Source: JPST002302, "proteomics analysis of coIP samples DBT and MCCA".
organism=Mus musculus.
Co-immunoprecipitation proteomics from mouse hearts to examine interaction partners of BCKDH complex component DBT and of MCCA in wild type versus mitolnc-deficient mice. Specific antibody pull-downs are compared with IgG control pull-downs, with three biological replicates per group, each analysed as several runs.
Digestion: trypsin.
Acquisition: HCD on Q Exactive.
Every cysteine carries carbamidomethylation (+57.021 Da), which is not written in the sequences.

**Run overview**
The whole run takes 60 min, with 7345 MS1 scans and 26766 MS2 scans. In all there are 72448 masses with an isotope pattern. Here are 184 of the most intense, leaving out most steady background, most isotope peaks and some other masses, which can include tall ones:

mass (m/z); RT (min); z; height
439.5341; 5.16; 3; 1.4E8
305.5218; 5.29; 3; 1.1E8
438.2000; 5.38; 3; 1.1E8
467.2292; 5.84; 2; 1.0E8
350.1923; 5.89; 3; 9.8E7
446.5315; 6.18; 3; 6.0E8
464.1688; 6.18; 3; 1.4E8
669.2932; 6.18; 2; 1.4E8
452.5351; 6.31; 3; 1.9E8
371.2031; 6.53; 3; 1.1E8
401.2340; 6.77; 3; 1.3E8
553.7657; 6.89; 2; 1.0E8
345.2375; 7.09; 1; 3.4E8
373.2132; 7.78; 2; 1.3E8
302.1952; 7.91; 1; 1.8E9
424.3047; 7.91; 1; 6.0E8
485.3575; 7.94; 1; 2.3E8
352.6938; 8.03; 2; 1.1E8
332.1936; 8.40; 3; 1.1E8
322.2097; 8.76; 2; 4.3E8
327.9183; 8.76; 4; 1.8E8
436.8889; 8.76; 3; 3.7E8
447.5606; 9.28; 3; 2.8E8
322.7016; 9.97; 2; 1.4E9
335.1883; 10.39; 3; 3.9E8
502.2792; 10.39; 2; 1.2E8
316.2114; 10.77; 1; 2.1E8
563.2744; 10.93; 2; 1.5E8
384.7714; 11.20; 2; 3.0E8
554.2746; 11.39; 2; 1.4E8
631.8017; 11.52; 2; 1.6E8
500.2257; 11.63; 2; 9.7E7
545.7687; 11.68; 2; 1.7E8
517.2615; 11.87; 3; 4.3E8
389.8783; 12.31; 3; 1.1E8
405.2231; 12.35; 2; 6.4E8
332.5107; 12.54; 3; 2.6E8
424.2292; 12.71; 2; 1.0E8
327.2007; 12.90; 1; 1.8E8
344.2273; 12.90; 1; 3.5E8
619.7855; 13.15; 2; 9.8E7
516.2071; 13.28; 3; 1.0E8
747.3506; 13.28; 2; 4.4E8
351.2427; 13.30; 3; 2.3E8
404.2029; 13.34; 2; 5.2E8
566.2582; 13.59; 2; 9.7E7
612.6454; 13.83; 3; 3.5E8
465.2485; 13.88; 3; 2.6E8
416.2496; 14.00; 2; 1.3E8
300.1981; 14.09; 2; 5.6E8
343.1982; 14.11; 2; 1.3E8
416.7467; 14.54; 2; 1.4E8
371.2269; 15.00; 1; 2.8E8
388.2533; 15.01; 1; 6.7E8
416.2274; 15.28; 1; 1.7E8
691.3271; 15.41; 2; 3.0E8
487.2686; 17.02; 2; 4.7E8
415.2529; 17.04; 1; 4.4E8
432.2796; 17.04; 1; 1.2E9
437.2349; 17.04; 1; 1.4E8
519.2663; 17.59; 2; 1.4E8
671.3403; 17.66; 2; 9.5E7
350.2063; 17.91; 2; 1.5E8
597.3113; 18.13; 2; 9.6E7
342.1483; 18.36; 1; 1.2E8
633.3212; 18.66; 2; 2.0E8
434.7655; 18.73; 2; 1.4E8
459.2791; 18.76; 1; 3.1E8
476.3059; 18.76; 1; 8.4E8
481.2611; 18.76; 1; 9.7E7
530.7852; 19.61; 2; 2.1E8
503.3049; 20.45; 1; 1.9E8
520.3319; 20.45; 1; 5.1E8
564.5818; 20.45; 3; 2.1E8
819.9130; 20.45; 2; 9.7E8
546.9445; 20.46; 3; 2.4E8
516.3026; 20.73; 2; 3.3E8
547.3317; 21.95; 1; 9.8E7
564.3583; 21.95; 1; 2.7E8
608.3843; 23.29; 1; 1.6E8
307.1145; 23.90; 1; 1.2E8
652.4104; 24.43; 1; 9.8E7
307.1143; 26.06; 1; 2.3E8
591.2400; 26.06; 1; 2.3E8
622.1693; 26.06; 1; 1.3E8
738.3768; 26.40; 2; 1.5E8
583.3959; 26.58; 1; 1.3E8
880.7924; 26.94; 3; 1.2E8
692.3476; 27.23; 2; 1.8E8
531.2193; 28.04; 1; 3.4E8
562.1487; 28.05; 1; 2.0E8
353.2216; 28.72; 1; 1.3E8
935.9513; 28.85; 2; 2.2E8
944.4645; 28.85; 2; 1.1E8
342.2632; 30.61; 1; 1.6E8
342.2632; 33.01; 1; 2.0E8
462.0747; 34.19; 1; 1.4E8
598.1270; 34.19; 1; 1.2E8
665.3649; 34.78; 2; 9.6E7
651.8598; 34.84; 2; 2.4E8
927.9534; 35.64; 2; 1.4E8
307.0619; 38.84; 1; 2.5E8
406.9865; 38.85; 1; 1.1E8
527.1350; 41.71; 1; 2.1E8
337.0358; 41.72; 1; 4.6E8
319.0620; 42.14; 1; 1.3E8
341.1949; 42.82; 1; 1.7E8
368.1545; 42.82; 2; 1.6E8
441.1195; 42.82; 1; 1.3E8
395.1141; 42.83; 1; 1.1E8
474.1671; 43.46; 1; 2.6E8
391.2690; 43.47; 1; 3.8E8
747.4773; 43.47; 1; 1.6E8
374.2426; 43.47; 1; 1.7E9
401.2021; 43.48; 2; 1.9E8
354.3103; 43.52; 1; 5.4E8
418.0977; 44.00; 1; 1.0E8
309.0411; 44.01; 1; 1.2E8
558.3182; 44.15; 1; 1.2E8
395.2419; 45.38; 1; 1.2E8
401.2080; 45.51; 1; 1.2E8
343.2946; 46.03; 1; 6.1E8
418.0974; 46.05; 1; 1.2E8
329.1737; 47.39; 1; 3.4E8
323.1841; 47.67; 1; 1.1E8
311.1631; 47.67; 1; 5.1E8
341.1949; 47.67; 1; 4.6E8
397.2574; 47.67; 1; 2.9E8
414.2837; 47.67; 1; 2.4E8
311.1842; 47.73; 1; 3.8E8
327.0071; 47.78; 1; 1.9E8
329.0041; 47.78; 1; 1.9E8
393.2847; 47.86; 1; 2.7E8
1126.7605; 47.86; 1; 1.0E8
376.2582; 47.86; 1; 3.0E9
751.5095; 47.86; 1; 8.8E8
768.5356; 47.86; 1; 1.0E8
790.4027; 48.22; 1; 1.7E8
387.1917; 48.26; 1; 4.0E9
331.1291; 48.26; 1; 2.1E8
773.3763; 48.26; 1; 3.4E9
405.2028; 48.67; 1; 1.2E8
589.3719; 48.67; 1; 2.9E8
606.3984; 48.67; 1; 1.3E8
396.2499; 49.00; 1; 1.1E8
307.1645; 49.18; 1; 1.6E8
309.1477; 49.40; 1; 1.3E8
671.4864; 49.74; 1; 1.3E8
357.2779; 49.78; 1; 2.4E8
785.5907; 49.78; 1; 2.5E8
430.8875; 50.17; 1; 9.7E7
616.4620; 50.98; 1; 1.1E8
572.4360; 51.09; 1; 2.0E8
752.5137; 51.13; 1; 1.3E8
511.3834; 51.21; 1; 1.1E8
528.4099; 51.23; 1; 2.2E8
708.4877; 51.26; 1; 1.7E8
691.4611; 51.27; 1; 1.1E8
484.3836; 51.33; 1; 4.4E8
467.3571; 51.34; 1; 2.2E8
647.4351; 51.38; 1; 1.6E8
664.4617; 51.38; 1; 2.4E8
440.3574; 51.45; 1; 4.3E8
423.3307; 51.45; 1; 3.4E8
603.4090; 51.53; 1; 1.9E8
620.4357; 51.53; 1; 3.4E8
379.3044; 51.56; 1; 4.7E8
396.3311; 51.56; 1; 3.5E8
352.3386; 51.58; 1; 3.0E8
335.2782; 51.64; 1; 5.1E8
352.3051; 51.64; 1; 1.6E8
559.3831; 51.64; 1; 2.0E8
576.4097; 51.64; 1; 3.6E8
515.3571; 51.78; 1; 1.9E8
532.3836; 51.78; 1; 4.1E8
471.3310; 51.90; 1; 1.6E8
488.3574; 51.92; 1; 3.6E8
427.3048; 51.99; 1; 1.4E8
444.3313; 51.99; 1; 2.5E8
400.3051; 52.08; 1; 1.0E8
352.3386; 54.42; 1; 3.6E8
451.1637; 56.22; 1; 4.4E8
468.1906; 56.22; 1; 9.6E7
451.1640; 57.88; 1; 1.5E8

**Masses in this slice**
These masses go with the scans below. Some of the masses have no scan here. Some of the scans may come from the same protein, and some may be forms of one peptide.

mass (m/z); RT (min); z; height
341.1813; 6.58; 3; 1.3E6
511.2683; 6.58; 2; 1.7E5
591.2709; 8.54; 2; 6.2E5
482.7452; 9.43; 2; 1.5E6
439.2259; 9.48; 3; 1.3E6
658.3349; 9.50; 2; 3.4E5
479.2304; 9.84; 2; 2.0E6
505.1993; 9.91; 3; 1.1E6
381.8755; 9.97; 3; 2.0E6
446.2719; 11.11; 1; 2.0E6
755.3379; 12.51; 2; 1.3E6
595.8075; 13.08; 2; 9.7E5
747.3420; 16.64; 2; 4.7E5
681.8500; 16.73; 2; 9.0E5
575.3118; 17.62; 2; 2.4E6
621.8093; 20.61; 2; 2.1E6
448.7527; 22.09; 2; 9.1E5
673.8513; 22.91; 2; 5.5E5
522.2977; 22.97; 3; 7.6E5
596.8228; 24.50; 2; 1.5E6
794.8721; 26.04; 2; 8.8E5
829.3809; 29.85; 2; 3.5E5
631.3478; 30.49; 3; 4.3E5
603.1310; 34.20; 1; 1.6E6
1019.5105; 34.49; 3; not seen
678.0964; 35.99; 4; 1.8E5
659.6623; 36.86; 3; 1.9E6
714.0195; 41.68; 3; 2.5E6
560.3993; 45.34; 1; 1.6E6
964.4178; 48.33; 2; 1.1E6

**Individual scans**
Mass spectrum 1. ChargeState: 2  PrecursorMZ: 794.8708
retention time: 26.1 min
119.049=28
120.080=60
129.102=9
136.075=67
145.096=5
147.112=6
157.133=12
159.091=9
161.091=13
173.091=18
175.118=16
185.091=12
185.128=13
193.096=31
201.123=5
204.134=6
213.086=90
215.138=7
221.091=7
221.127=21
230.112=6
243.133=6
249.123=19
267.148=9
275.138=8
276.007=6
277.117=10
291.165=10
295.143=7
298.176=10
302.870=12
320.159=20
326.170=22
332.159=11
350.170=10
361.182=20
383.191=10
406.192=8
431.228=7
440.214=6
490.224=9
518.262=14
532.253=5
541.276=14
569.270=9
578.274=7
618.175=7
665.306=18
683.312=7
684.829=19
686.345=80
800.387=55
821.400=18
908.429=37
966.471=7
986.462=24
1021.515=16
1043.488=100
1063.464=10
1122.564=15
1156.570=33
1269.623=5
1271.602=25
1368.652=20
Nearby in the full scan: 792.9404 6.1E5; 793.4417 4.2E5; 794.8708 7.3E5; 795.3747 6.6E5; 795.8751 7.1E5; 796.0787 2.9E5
Assigned peaks:
- y9, 1043.49
- internal PD, 213.09
- y6, 686.35
- Y immonium, 136.08
- y7, 800.39
- y10, 1156.57
- a2, 193.10
- y11, 1271.60
- y8, 986.46
- internal PDI, 326.17
- y12, 1368.65
- y3, 361.18
- y12^2, 684.83
- y1, 175.12
- internal PD-CO, 185.09
- internal PDIG, 383.19
- y4, 490.22
- internal PDIGW, 569.27
- W immonium, 159.09
- b2, 221.09
- internal PDIGWN, 683.31
- internal NPVE, 440.21
Leading candidate: GYPDIGWNPVEGER
How sure: very high
From: Ryanodine receptor 2 (Ryr2, E9Q401)
Probable second peptide in the scan: TAFFTISGVSTADSGK (2+, m/z 794.89): y1 147.11, b2 173.09, y2 204.13, y3 291.17, b3 320.16, y4 406.19, y6 578.27, y7 665.31, y9 821.40, y10 908.43, y11 1021.52, y12 1122.56, y13 1269.62

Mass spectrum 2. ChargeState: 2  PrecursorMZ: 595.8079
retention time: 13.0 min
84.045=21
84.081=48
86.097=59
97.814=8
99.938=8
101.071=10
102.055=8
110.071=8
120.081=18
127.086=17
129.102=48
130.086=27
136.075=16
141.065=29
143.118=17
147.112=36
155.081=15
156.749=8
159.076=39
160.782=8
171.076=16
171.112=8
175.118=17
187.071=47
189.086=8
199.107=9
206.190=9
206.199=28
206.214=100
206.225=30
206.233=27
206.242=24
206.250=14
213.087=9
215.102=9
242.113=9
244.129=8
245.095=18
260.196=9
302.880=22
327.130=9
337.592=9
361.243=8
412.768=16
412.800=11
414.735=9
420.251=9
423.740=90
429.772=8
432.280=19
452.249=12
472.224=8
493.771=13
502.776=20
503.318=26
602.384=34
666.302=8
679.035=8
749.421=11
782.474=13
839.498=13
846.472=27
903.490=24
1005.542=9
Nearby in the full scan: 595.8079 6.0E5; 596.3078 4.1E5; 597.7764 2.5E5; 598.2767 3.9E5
Assigned peaks:
- y8^2, 423.74
- L/I immonium, 86.10
- K-NH3 immonium, 84.08
- y1-H2O, 129.10
- b2, 187.07
- a2, 159.08
- y1, 147.11
- y6, 602.38
- y8, 846.47
- y1-NH3, 130.09
- y5, 503.32
- y9, 903.49
- E-H2O immonium, 84.05
- y10^2, 502.78
- y4, 432.28
- internal PM(ox), 245.10
- internal GP-CO, 127.09
- internal VA-CO, 143.12
- internal GP, 155.08
- y9-CH4SO, 839.50
- y8-CH4SO, 782.47
- y10-H2O^2, 493.77
- y9^2, 452.25
- y7, 749.42
- y9-CH4SO^2, 420.25
- y2, 260.20
- b4-H2O, 327.13
- y8-H2O^2, 414.74
- y3, 361.24
- internal AAT, 244.13
- E immonium, 102.06
- internal VA, 171.11
Leading candidate: GETGPM(ox)VAATLK
How sure: very high
From: Ryanodine receptor 2 (Ryr2, E9Q401)

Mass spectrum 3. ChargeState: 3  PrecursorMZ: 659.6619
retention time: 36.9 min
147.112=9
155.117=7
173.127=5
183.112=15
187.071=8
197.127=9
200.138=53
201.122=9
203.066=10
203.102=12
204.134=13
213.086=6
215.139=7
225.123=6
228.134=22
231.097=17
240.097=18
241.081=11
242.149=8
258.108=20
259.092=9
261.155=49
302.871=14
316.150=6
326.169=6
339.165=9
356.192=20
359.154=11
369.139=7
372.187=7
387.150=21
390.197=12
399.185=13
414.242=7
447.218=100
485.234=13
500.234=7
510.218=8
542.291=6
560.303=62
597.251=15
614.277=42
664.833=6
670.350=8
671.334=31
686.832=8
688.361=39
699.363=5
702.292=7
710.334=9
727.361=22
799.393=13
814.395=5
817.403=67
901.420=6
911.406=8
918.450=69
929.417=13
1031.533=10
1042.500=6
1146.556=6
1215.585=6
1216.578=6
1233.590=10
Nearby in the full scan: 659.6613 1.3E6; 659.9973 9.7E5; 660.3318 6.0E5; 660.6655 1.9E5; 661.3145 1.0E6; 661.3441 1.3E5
Assigned peaks:
- a2, 200.14
- b5, 614.28
- b6, 727.36
- b2, 228.13
- internal QEE, 387.15
- b3, 356.19
- b5-NH3, 597.25
- y2, 204.13
- b4, 485.23
- b8, 929.42
- b3-NH3, 339.17
- b6-NH3, 710.33
- y1, 147.11
- b8-H2O, 911.41
- internal LQEE, 500.23
- internal QEE-H2O, 369.14
- b9, 1042.50
- a8, 901.42
- internal ISD, 316.15
- b7, 814.40
- a6, 699.36
Leading candidate: NLQEEISDLTDQVSLSGK as its M+1 isotope
How sure: low
Alternatives: NLQEEISDLTDQ(deam)VSLSGK (very low)
From: Myosin-7B (Myh7b, A2AQP0)

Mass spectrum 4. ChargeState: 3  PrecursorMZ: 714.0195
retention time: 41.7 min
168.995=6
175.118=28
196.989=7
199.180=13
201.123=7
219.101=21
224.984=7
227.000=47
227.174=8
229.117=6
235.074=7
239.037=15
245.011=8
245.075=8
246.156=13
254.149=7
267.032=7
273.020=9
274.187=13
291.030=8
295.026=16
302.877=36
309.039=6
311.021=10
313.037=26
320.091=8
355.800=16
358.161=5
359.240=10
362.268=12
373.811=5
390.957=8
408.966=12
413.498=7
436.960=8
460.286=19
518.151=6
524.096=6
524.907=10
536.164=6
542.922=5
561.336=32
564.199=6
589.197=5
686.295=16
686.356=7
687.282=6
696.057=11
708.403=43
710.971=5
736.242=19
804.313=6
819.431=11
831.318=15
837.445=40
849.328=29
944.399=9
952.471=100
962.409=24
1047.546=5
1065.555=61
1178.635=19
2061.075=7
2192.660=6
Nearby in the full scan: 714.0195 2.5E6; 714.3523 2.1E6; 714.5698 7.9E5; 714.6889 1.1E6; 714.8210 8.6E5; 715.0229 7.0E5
Assigned peaks:
- y8, 952.47
- y9, 1065.56
- y6, 708.40
- y7, 837.45
- y5, 561.34
- b8, 849.33
- y1, 175.12
- b9, 962.41
- y10, 1178.64
- b7, 736.24
- y4, 460.29
- b8-H2O, 831.32
- y2, 246.16
- internal LL-CO, 199.18
- y7-H2O, 819.43
- y3, 359.24
- b9-H2O, 944.40
- b3, 320.09
- internal LL, 227.17
- internal DE, 245.08
- internal M(ox)S, 235.07
- internal LD-CO, 201.12
- internal LD, 229.12
- b5, 536.16
- b5-H2O, 518.15
- b6-H2O, 589.20
- y9-H2O, 1047.55
- internal LDE, 358.16
Leading candidate: GDM(ox)SEAELLILDEFTTLAR
How sure: very high
From: Ryanodine receptor 2 (Ryr2, E9Q401)

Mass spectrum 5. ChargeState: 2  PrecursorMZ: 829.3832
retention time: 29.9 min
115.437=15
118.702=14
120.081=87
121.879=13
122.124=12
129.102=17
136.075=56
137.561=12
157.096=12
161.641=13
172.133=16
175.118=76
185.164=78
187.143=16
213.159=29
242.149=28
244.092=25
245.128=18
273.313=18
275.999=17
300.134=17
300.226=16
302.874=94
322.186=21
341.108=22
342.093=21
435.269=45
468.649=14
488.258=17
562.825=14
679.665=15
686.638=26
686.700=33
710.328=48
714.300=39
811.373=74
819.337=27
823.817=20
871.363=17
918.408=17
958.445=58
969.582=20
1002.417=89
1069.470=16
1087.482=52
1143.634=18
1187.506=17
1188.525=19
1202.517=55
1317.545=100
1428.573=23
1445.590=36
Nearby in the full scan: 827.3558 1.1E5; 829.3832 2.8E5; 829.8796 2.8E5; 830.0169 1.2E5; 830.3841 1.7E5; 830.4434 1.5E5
Assigned peaks:
- y10, 1317.55
- F immonium, 120.08
- a2, 185.16
- y1, 175.12
- y6, 811.37
- y7, 958.45
- y9, 1202.52
- y8, 1087.48
- y5, 710.33
- y3, 435.27
- y11-H2O^2, 714.30
- y11, 1445.59
- b2, 213.16
- internal LQ, 242.15
- internal QD, 244.09
- y11-NH3, 1428.57
- y2, 322.19
- y8-H2O, 1069.47
Leading candidate: VLQDDEFTCDLFR
How sure: high
From: Ryanodine receptor 2 (Ryr2, E9Q401)

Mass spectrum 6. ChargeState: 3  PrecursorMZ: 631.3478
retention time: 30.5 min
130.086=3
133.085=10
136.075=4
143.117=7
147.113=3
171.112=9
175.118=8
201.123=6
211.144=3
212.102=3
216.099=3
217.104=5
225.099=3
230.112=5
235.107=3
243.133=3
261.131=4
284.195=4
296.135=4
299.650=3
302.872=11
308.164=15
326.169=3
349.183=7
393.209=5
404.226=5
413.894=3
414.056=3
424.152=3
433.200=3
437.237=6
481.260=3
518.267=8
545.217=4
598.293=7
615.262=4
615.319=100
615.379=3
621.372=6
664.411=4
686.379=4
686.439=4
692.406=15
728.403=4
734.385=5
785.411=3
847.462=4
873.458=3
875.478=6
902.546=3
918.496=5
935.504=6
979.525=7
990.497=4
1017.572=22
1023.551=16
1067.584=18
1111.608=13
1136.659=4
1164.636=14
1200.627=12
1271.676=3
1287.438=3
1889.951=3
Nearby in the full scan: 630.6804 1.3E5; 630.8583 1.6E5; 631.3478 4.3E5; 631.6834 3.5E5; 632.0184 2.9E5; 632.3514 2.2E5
Assigned peaks:
- y5, 615.32
- b10, 1017.57
- y5^2, 308.16
- b7, 692.41
- b11, 1164.64
- y10, 1200.63
- b2, 171.11
- y1, 175.12
- y4, 518.27
- a2, 143.12
- y5-NH3, 598.29
- internal LS, 201.12
- y7, 875.48
- b6, 621.37
- y3, 404.23
- internal TQ, 230.11
- a7, 664.41
- internal SHA, 296.14
- y8, 990.50
- y6, 728.40
- b3, 284.20
- y11, 1271.68
- internal PN, 212.10
- y5-NH3^2, 299.65
- internal NT, 216.10
- internal SH, 225.10
- internal PLD, 326.17
- b9, 902.55
- internal PL, 211.14
Leading candidate: VALLSHAPLDFLPNTQR
How sure: very high
From: Collagen alpha-6(VI) chain (Col6a6, Q8C6K9)

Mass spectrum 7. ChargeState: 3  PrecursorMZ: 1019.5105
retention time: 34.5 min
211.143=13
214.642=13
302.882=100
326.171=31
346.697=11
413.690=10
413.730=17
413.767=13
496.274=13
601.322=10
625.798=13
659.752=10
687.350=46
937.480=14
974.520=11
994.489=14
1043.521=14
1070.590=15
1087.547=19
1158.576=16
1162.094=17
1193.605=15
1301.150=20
Assigned peaks:
- internal PLD, 326.17
- y24^2, 1301.15
- y19^2, 1087.55
- y21^2, 1158.58
- y9, 1070.59
- y17^2, 994.49
- y5, 601.32
Leading candidate: GSTPLDVAAASVM(ox)DNN(deam)ELALALREPDLEK
How sure: very low
Alternatives: GSTPLDVAAASVM(ox)DN(deam)NELALALREPDLEK (very low)
From: Ryanodine receptor 2 (Ryr2, E9Q401), if the peptide is right

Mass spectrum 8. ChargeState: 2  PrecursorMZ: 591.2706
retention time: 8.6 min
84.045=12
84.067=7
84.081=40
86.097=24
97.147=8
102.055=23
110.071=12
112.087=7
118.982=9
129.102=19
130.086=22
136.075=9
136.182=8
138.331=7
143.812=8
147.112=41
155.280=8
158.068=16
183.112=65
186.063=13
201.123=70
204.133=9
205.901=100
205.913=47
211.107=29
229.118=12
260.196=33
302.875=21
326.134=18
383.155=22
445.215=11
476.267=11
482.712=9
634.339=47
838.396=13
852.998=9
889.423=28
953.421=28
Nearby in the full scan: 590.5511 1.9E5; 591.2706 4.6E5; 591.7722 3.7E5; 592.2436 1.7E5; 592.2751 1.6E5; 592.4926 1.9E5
Assigned peaks:
- a2, 201.12
- y6, 634.34
- y1, 147.11
- K-NH3 immonium, 84.08
- y2, 260.20
- b2-H2O, 211.11
- y9, 953.42
- y9-CH4SO, 889.42
- L/I immonium, 86.10
- a1, 102.06
- b4-H2O, 383.16
- y1-NH3, 130.09
- y1-H2O, 129.10
- b3-H2O, 326.13
- y8, 838.40
- b2, 229.12
- E-H2O immonium, 84.05
- y4, 476.27
Leading candidate: EVDGM(ox)GTSEIK
How sure: very high
From: Ryanodine receptor 2 (Ryr2, E9Q401)

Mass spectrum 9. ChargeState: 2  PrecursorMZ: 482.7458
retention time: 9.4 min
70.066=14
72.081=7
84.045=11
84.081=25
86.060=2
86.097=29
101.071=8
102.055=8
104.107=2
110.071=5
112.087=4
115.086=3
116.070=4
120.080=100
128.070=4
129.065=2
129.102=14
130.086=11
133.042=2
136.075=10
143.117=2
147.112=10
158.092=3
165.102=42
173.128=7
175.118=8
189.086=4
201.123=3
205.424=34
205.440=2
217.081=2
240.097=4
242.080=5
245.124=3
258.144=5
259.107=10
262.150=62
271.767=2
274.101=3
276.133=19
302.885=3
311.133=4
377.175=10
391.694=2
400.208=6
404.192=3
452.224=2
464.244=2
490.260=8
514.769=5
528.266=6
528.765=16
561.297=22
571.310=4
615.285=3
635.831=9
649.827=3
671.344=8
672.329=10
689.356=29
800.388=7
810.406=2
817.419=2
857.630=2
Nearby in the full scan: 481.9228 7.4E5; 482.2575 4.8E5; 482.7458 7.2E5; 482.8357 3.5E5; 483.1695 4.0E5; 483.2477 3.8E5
Assigned peaks:
- F immonium, 120.08
- y5, 689.36
- K-NH3 immonium, 84.08
- y4, 561.30
- b3, 276.13
- E-H2O immonium, 84.05
- y5-NH3, 672.33
- y1, 175.12
- Q immonium, 101.07
- E immonium, 102.06
- y5-H2O, 671.34
- y7-NH3, 800.39
- y7-H2O^2, 400.21
- R-NH3 immonium, 112.09
- y1-NH3, 158.09
- b4, 404.19
- y7, 817.42
Leading candidate: FGAQEEKR
How sure: low
Alternatives: FQEERQK (very low)
From: Uncharacterized protein (Gm10493, Q3TUL6), if the peptide is right

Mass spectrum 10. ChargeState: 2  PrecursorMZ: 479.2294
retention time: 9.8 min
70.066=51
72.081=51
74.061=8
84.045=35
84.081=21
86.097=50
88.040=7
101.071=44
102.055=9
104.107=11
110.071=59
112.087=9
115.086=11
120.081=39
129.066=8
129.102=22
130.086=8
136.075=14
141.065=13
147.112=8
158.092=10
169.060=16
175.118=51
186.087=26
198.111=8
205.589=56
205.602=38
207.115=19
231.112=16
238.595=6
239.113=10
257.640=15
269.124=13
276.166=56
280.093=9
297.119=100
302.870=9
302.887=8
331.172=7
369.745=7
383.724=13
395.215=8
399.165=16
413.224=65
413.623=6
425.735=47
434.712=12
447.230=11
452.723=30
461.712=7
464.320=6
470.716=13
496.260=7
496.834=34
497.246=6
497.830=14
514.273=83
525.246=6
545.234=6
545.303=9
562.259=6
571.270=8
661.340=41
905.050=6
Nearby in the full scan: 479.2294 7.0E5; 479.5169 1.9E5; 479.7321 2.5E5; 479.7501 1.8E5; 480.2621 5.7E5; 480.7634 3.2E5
Assigned peaks:
- b3, 297.12
- y4, 514.27
- y3, 413.22
- H immonium, 110.07
- y2, 276.17
- y1, 175.12
- Q immonium, 101.07
- y5, 661.34
- F immonium, 120.08
- a1, 84.05
- internal GQ, 186.09
- b2, 169.06
- y4^2, 257.64
- a2, 141.07
- a3, 269.12
- precursor-NH3^2, 470.72
- internal TH, 239.11
- y1-NH3, 158.09
- R-NH3 immonium, 112.09
- b3-NH3, 280.09
- y3-H2O, 395.22
- T immonium, 74.06
- y4-H2O, 496.26
- y5^2, 331.17
- y4-NH3, 497.25
- b5, 545.23
Leading candidate: (pyro)-QGQFTHTR
How sure: very high
From: Ryanodine receptor 2 (Ryr2, E9Q401)

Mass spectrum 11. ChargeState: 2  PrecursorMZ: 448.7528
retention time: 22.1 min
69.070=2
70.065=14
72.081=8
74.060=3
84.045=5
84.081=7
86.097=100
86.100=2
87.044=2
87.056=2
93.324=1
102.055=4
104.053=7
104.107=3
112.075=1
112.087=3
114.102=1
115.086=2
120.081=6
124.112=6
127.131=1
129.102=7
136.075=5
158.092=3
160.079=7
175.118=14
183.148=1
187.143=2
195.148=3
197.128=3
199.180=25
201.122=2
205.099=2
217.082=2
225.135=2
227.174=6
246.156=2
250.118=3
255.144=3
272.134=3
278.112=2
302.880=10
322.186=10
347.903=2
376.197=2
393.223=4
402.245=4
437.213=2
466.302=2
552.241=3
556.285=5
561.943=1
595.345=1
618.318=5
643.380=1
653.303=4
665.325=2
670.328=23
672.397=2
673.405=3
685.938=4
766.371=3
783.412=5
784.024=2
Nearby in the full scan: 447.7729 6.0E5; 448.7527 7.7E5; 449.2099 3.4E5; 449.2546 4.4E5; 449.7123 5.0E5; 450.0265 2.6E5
Assigned peaks:
- L/I immonium, 86.10
- a2, 199.18
- y5, 670.33
- y1, 175.12
- F immonium, 120.08
- b2, 227.17
- Y immonium, 136.08
- y6, 783.41
- y4, 556.29
- y3, 393.22
- y5-NH3, 653.30
- y1-NH3, 158.09
- R-NH3 immonium, 112.09
- internal NY-CO, 250.12
- y2, 246.16
- y3-NH3, 376.20
- internal NY, 278.11
- N immonium, 87.06
Leading candidate: LLNYFAR
How sure: very high
From: Ryanodine receptor 2 (Ryr2, E9Q401)

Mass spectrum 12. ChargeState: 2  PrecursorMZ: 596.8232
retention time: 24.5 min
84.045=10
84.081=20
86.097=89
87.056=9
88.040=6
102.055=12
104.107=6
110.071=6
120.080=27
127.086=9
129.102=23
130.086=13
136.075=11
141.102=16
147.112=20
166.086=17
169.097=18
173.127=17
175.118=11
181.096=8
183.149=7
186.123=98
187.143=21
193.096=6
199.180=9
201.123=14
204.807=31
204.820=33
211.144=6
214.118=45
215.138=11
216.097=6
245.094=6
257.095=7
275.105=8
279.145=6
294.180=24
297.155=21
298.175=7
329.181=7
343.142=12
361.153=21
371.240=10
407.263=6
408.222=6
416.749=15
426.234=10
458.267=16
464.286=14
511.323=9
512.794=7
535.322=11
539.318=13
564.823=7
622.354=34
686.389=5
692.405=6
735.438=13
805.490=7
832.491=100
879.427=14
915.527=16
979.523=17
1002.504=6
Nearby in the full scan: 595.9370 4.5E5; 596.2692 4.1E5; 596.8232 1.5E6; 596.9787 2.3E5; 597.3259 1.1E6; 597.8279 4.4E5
Assigned peaks:
- y8, 832.49
- a2, 186.12
- L/I immonium, 86.10
- b2, 214.12
- y6, 622.35
- F immonium, 120.08
- y2, 294.18
- y1-H2O, 129.10
- b3-CH4SO, 297.16
- b3, 361.15
- K-NH3 immonium, 84.08
- y1, 147.11
- y9, 979.52
- internal LS-CO, 173.13
- y9-CH4SO, 915.53
- y8^2, 416.75
- internal LS, 201.12
- y4, 464.29
- internal PLSAGL, 539.32
- y7, 735.44
- y1-NH3, 130.09
- b3-H2O, 343.14
- y5, 535.32
- internal PLSAG, 426.23
- a1, 87.06
- internal PL-CO, 183.15
- precursor-CH4SO^2, 564.82
- internal LSAG, 329.18
- internal PLS, 298.18
- y3, 407.26
- internal PL, 211.14
- internal M(ox)P, 245.09
- internal SAG, 216.10
Leading candidate: NVM(ox)PLSAGLFK
How sure: very high
From: Ryanodine receptor 2 (Ryr2, E9Q401)

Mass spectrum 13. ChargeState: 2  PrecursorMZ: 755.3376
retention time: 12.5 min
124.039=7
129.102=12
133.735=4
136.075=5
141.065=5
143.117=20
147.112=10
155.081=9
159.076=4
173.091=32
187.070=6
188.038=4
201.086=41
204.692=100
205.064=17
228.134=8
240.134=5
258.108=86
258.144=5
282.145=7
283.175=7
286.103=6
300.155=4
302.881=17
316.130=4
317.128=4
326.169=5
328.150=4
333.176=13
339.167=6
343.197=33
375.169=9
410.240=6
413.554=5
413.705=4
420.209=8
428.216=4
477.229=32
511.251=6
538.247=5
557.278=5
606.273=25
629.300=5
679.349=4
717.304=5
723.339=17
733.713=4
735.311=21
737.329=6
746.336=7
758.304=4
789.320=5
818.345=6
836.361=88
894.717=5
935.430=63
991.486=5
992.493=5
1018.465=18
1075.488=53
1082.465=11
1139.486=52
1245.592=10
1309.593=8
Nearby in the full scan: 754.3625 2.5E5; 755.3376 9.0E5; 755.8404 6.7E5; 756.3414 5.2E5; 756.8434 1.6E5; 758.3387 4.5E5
Assigned peaks:
- y8, 836.36
- b3, 258.11
- y9, 935.43
- y11-CH4SO, 1075.49
- y11, 1139.49
- b2, 201.09
- y5, 477.23
- a2, 173.09
- y6, 606.27
- y7, 735.31
- y10-CH4SO, 1018.47
- internal GM(ox), 205.06
- precursor-CH4SO^2, 723.34
- y3, 333.18
- y1-H2O, 129.10
- y10, 1082.47
- y13-CH4SO, 1245.59
- y1, 147.11
- internal GLGM(ox), 375.17
- internal GLG, 228.13
- y13, 1309.59
- y4, 420.21
- precursor-H2O^2, 746.34
- internal EGL-H2O, 282.15
- y8-H2O, 818.35
- internal EG, 187.07
- b6-CH4SO, 511.25
- y7-H2O, 717.30
- y2-H2O, 258.14
- internal EGL, 300.16
- internal EG-CO, 159.08
- b5, 428.22
Leading candidate: AEGLGM(ox)VTEEGSGEK
How sure: very high
From: Ryanodine receptor 2 (Ryr2, E9Q401)

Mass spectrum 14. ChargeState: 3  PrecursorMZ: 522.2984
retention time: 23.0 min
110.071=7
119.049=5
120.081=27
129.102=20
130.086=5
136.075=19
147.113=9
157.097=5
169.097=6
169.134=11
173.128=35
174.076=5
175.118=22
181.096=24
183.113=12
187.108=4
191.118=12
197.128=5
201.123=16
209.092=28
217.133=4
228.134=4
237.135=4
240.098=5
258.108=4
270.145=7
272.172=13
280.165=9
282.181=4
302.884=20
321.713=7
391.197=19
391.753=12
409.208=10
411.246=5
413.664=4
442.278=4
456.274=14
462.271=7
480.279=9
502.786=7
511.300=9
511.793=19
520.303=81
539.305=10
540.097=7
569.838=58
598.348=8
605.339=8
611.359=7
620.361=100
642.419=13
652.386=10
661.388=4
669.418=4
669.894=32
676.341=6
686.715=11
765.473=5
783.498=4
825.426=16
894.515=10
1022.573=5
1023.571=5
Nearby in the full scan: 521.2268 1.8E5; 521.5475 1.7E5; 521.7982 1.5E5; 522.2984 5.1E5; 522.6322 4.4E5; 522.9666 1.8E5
Assigned peaks:
- y10^2, 620.36
- y8^2, 520.30
- y9^2, 569.84
- internal VT-CO, 173.13
- y11^2, 669.89
- b2-H2O, 209.09
- y1, 175.12
- y8-NH3^2, 511.79
- internal VT, 201.12
- y7^2, 456.27
- y2, 272.17
- y6^2, 391.75
- internal VT-H2O, 183.11
- internal PV-CO, 169.13
- y4-NH3, 539.31
- y7-NH3, 894.52
- y5-NH3, 652.39
- b4-H2O, 409.21
- y8-H2O^2, 511.30
- y10-H2O^2, 611.36
- y3-NH3, 411.25
- internal PV, 197.13
- y8-NH3+i, 1023.57
- y8-NH3, 1022.57
- y6-NH3, 765.47
- internal QE-H2O, 240.10
- y11-NH3^2, 661.39
- internal VQ, 228.13
- internal QE, 258.11
- y5, 669.42
Leading candidate: EPVTVQEILQRPR
How sure: very high
From: Myosin-binding protein C, cardiac-type (Mybpc3, O70468)

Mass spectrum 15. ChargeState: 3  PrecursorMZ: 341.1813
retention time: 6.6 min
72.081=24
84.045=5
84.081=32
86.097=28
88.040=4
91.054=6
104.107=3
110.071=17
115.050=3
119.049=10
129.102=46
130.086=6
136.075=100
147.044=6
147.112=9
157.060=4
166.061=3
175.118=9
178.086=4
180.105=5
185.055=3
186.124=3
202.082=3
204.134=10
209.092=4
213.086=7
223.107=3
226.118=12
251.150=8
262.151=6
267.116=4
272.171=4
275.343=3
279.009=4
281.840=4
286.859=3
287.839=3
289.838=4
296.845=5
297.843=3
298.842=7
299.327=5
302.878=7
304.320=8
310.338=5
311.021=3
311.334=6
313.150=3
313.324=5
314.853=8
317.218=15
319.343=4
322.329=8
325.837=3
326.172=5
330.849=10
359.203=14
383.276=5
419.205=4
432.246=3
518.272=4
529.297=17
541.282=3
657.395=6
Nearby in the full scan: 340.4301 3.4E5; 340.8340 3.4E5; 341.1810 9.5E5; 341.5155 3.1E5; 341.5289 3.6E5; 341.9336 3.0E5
Assigned peaks:
- Y immonium, 136.08
- y1-H2O, 129.10
- K-NH3 immonium, 84.08
- L/I immonium, 86.10
- y5, 529.30
- y3, 317.22
- y2, 204.13
- y1, 147.11
- y1-NH3, 130.09
- y6, 657.40
- internal PDL, 326.17
- D immonium, 88.04
- y4, 432.25
- a2, 223.11
- y2-H2O, 186.12
Leading candidate: YSNKPDLGK
How sure: very high
From: Collagen alpha-6(VI) chain (Col6a6, Q8C6K9)

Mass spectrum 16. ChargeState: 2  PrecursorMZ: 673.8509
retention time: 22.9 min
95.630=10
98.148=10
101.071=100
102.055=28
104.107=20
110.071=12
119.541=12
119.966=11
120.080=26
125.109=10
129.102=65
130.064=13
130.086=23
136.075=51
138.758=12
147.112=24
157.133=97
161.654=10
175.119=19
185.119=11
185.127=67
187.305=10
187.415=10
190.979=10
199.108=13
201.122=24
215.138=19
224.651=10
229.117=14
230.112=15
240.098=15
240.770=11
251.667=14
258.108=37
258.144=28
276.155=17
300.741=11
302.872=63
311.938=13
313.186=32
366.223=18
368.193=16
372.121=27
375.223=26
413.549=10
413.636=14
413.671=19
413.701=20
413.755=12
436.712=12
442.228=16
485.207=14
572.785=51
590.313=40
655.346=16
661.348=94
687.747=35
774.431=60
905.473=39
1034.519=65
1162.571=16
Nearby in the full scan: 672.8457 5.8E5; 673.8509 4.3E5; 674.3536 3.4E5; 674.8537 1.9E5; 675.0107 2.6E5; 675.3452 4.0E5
Assigned peaks:
- Q immonium, 101.07
- a2, 157.13
- y6, 661.35
- b2, 185.13
- y9, 1034.52
- y1-H2O, 129.10
- y7, 774.43
- y10-H2O^2, 572.79
- y5, 590.31
- y8, 905.47
- internal QE, 258.11
- b3, 313.19
- E immonium, 102.06
- y2-H2O, 258.14
- y3, 375.22
- y1, 147.11
- internal TV, 201.12
- y1-NH3, 130.09
- y2, 276.16
- b4, 442.23
- y10, 1162.57
- internal QE-CO, 230.11
- internal QE-H2O, 240.10
- internal VE, 229.12
Leading candidate: ALQEMLANTVEK
How sure: very high
From: Ryanodine receptor 2 (Ryr2, E9Q401)

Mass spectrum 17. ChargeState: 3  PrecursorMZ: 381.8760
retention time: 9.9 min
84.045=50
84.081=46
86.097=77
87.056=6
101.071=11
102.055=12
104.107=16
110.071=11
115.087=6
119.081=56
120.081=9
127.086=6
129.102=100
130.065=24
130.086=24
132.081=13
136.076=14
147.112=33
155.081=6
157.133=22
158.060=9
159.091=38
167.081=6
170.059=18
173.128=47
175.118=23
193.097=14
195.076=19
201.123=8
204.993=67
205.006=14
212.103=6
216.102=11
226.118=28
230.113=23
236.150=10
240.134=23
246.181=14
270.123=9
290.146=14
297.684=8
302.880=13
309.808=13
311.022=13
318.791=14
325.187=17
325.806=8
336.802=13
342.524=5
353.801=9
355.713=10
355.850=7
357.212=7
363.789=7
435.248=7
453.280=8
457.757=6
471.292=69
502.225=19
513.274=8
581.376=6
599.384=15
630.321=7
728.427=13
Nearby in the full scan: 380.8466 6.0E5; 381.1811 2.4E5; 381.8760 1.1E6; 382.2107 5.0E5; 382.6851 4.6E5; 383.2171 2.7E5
Assigned peaks:
- y1-H2O, 129.10
- y4, 471.29
- E-H2O immonium, 84.05
- K-NH3 immonium, 84.08
- W immonium, 159.09
- y1, 147.11
- y1-NH3, 130.09
- b2, 230.11
- internal PQV, 325.19
- y5, 599.38
- y2, 246.18
- y6, 728.43
- E immonium, 102.06
- Q immonium, 101.07
- y6-H2O^2, 355.71
- y4^2, 236.15
- y8-NH3^2, 513.27
- y4-H2O, 453.28
- y3-NH3, 357.21
- y7^2, 457.76
- b2-H2O, 212.10
Leading candidate: TQWEKPQVK
How sure: very high
From: Ryanodine receptor 2 (Ryr2, E9Q401) (or a close relative)

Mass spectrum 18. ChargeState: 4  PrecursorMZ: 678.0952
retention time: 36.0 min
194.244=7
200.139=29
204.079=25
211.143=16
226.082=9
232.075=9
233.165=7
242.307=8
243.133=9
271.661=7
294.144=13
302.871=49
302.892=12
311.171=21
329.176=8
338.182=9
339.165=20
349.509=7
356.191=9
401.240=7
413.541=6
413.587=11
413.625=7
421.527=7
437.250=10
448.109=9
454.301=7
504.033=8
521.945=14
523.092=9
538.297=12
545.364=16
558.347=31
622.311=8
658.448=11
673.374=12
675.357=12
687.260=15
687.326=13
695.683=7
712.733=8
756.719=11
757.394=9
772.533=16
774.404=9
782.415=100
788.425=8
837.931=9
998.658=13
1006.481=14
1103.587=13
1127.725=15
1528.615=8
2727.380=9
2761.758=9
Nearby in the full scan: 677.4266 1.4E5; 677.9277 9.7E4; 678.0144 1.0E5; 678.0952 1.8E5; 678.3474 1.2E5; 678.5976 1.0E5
Assigned peaks:
- a2, 204.08
- y9, 1103.59
- y5, 675.36
- y4, 538.30
- y3, 437.25
- b2, 232.08
- y2, 338.18
- y5-H2O^2, 329.18
Leading candidate: CAPLFAGTEHHASLIDSLLHTVYR as its M+1 isotope
How sure: high
From: Ryanodine receptor 2 (Ryr2, E9Q401)

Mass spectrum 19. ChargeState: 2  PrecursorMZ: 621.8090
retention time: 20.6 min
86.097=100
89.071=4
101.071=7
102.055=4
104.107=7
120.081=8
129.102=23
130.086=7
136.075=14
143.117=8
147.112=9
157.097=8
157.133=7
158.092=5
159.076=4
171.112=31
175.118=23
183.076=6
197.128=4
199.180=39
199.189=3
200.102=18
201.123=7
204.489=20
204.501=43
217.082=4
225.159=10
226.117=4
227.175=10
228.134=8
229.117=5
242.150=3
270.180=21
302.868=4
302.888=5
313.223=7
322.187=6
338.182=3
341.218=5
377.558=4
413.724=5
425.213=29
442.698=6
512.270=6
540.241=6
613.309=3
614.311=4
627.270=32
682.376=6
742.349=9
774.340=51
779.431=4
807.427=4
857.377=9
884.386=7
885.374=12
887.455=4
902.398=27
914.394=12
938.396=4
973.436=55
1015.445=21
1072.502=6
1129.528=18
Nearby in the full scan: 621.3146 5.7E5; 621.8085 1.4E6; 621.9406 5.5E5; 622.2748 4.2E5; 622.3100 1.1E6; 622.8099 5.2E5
Assigned peaks:
- L/I immonium, 86.10
- y8, 973.44
- y6, 774.34
- y5, 627.27
- b2, 171.11
- y3, 425.21
- y7, 902.40
- internal GV-CO, 129.10
- y1, 175.12
- b3, 270.18
- y10, 1129.53
- internal AQ, 200.10
- Y immonium, 136.08
- y7-NH3, 885.37
- F immonium, 120.08
- a2, 143.12
- internal GVA, 228.13
- internal GV, 157.10
- Q immonium, 101.07
- y7-H2O, 884.39
- a4, 313.22
- y9, 1072.50
- y4, 540.24
- y7-H2O^2, 442.70
- b4, 341.22
- y1-NH3, 158.09
- y2, 338.18
Leading candidate: IGVAQFSDSYR
How sure: very high
From: Collagen alpha-6(VI) chain (Col6a6, Q8C6K9)

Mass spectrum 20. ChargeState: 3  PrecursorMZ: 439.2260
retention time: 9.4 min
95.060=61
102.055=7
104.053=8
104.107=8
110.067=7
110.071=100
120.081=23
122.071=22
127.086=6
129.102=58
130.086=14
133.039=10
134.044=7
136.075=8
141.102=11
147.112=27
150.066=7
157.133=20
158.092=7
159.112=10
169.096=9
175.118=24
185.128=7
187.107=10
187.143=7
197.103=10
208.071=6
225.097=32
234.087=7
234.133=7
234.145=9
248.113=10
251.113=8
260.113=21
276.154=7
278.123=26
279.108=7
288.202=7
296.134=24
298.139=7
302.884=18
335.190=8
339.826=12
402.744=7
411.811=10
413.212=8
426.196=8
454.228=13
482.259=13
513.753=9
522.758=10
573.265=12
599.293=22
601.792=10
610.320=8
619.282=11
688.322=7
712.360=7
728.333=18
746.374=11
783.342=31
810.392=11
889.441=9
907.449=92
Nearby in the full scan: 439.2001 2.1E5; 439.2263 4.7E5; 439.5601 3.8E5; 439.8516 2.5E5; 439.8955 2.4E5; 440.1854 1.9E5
Assigned peaks:
- H immonium, 110.07
- y8, 907.45
- y1-H2O, 129.10
- y1, 147.11
- internal ASH-H2O, 278.12
- internal ASH, 296.13
- F immonium, 120.08
- a2, 157.13
- y1-NH3, 130.09
- y8^2, 454.23
- y4, 482.26
- internal PAEQF, 573.27
- y7, 810.39
- y11^2, 601.79
- y9^2, 522.76
- y2, 234.15
- y8-H2O, 889.44
- y9-H2O^2, 513.75
- y3, 335.19
- internal PAEQ, 426.20
- y5, 610.32
- internal PAE, 298.14
- b2, 185.13
- E immonium, 102.06
Leading candidate: IASHPAEQFTSK
How sure: very high
From: Collagen alpha-6(VI) chain (Col6a6, Q8C6K9)

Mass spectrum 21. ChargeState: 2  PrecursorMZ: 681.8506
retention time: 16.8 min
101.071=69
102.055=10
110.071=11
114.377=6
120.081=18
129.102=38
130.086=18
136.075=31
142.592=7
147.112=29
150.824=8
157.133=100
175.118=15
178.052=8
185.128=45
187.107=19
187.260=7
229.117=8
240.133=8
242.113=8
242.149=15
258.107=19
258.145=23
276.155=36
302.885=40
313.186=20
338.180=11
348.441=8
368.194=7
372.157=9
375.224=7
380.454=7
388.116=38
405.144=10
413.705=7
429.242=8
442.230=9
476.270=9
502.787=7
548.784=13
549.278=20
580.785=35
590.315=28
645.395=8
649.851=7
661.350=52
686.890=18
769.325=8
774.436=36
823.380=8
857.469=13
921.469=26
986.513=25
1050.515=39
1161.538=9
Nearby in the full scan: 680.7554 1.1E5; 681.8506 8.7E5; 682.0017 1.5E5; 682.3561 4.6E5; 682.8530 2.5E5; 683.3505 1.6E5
Against scan 16, this peptide measures about 16.00 Da heavier. Shared peaks include that scan's b3, b4, y1, y2, y3, y5, y6 and y7. Shifted by that mass: that scan's y8 to 921.47, y9 to 1050.52.
Assigned peaks:
- a2, 157.13
- Q immonium, 101.07
- y6, 661.35
- b2, 185.13
- y9, 1050.52
- y1-H2O, 129.10
- y7, 774.44
- y2, 276.16
- y10-H2O^2, 580.79
- y1, 147.11
- y5, 590.32
- y8, 921.47
- y9-CH4SO, 986.51
- y2-H2O, 258.15
- b3, 313.19
- internal QE, 258.11
- y1-NH3, 130.09
- internal LQ, 242.15
- y8-CH4SO, 857.47
- internal QEM(ox), 405.14
- E immonium, 102.06
- y4, 476.27
- b4, 442.23
- y10-NH3, 1161.54
- internal VE, 229.12
- precursor-CH4SO^2, 649.85
- y3, 375.22
Leading candidate: ALQEM(ox)LANTVEK
How sure: very high
From: Ryanodine receptor 2 (Ryr2, E9Q401)

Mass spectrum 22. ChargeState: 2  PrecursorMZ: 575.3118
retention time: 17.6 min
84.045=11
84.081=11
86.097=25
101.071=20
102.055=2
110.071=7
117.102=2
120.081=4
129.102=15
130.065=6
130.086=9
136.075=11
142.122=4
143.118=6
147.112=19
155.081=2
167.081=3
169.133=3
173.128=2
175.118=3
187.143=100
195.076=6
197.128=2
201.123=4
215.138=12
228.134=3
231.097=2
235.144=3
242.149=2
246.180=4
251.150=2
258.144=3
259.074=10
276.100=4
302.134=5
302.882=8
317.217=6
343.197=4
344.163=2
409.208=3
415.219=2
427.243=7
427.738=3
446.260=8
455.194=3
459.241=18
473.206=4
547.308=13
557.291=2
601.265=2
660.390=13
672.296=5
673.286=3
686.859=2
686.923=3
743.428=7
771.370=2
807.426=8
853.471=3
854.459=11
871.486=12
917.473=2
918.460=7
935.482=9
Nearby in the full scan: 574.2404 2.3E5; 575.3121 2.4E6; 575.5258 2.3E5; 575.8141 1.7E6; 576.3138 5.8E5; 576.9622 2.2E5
Assigned peaks:
- a2, 187.14
- L/I immonium, 86.10
- Q immonium, 101.07
- y1, 147.11
- y8-H2O^2, 459.24
- y1-H2O, 129.10
- y5, 547.31
- y6, 660.39
- y8-CH4SO, 871.49
- b2, 215.14
- E-H2O immonium, 84.05
- K-NH3 immonium, 84.08
- y1-NH3, 130.09
- y8, 935.48
- y7, 807.43
- y4, 446.26
- y8-NH3, 918.46
- y7-CH4SO, 743.43
- y3, 317.22
- internal TEA, 302.13
- y2, 246.18
- internal QM(ox), 276.10
- b3, 343.20
- b4-NH3, 473.21
- E immonium, 102.06
- b2-H2O, 197.13
- y8-H2O, 917.47
- internal TE, 231.10
- internal IQ, 242.15
- internal LTEA, 415.22
Leading candidate: TIQM(ox)LTEAVK
How sure: very high
From: Ryanodine receptor 2 (Ryr2, E9Q401)

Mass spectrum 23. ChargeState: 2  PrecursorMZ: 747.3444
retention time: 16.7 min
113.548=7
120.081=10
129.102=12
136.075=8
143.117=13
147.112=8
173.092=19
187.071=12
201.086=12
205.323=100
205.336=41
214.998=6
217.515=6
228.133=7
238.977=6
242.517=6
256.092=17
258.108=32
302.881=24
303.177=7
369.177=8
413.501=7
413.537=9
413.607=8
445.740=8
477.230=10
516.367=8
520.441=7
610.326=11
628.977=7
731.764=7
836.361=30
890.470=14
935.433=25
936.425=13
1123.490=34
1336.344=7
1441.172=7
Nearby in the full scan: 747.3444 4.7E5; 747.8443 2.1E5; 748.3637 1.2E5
Compared with scan 13, this peptide measures about 15.99 Da lighter. Recurring here: scan 13's b2, b3, y1, y5, y8 and y9. Moved by the same mass: scan 13's y11 to 1123.49.
Assigned peaks:
- y11, 1123.49
- b3, 258.11
- y8, 836.36
- y9, 935.43
- a2, 173.09
- y1-H2O, 129.10
- b2, 201.09
- y5, 477.23
- y1, 147.11
- internal GLG, 228.13
Leading candidate: AEGLGMVTEEGSGEK
How sure: very high
From: Ryanodine receptor 2 (Ryr2, E9Q401)

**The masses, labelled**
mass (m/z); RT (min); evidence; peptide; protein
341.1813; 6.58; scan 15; YSNKPDLGK; Col6a6
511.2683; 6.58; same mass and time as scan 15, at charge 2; YSNKPDLGK; Col6a6
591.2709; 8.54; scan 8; EVDGM(ox)GTSEIK; Ryr2
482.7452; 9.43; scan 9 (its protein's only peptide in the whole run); FGAQEEKR (uncertain); Uncharacterized protein (Q3TUL6), if the peptide is right (rests on one peptide)
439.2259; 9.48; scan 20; IASHPAEQFTSK; Col6a6
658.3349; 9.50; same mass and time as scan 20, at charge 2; IASHPAEQFTSK; Col6a6
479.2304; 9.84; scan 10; (pyro)-QGQFTHTR; Ryr2
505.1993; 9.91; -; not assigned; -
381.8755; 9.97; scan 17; TQWEKPQVK; Ryr2 (or a close relative)
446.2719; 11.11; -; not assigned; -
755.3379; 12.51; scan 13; AEGLGM(ox)VTEEGSGEK; Ryr2
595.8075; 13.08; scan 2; GETGPM(ox)VAATLK; Ryr2
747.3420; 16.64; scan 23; AEGLGMVTEEGSGEK; Ryr2
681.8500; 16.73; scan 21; ALQEM(ox)LANTVEK; Ryr2
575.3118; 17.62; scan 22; TIQM(ox)LTEAVK; Ryr2
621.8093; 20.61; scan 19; IGVAQFSDSYR; Col6a6
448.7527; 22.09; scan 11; LLNYFAR; Ryr2
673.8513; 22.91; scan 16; ALQEMLANTVEK; Ryr2
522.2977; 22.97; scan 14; EPVTVQEILQRPR; Mybpc3
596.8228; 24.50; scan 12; NVM(ox)PLSAGLFK; Ryr2
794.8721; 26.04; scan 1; GYPDIGWNPVEGER; Ryr2
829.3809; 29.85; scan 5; VLQDDEFTCDLFR; Ryr2
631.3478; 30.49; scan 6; VALLSHAPLDFLPNTQR; Col6a6
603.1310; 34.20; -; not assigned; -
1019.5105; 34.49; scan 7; GSTPLDVAAASVM(ox)DNN(deam)ELALALREPDLEK (only a guess); Ryr2, if the peptide is right
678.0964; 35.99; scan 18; CAPLFAGTEHHASLIDSLLHTVYR as its M+1 isotope; Ryr2
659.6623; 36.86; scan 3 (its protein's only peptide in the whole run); NLQEEISDLTDQVSLSGK as its M+1 isotope (uncertain); Myh7b (rests on one peptide)
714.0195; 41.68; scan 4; GDM(ox)SEAELLILDEFTTLAR; Ryr2
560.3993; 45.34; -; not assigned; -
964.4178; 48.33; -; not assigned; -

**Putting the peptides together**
- Scans 1, 2, 4, 5, 8, 10, 11, 12, 13, 16, 17, 18, 21, 22 and 23: 13 peptides of Ryanodine receptor 2 (Ryr2, E9Q401). These scans cover residues 77-88, 345-355, 1563-1573, 1792-1801, 2283-2296, 2530-2553, 3076-3083, 3345-3363, 3748-3759, 3813-3840, 4157-4165 and 4489-4495 of its 4966 residues. 1 of the peptides could also come from a close relative. Scan 7 may belong here too.
- Scans 6, 15, 19 and 20: 4 peptides of Collagen alpha-6(VI) chain (Col6a6, Q8C6K9). These scans cover residues 377-388, 492-500, 1038-1048 and 2009-2025 of its 2265 residues.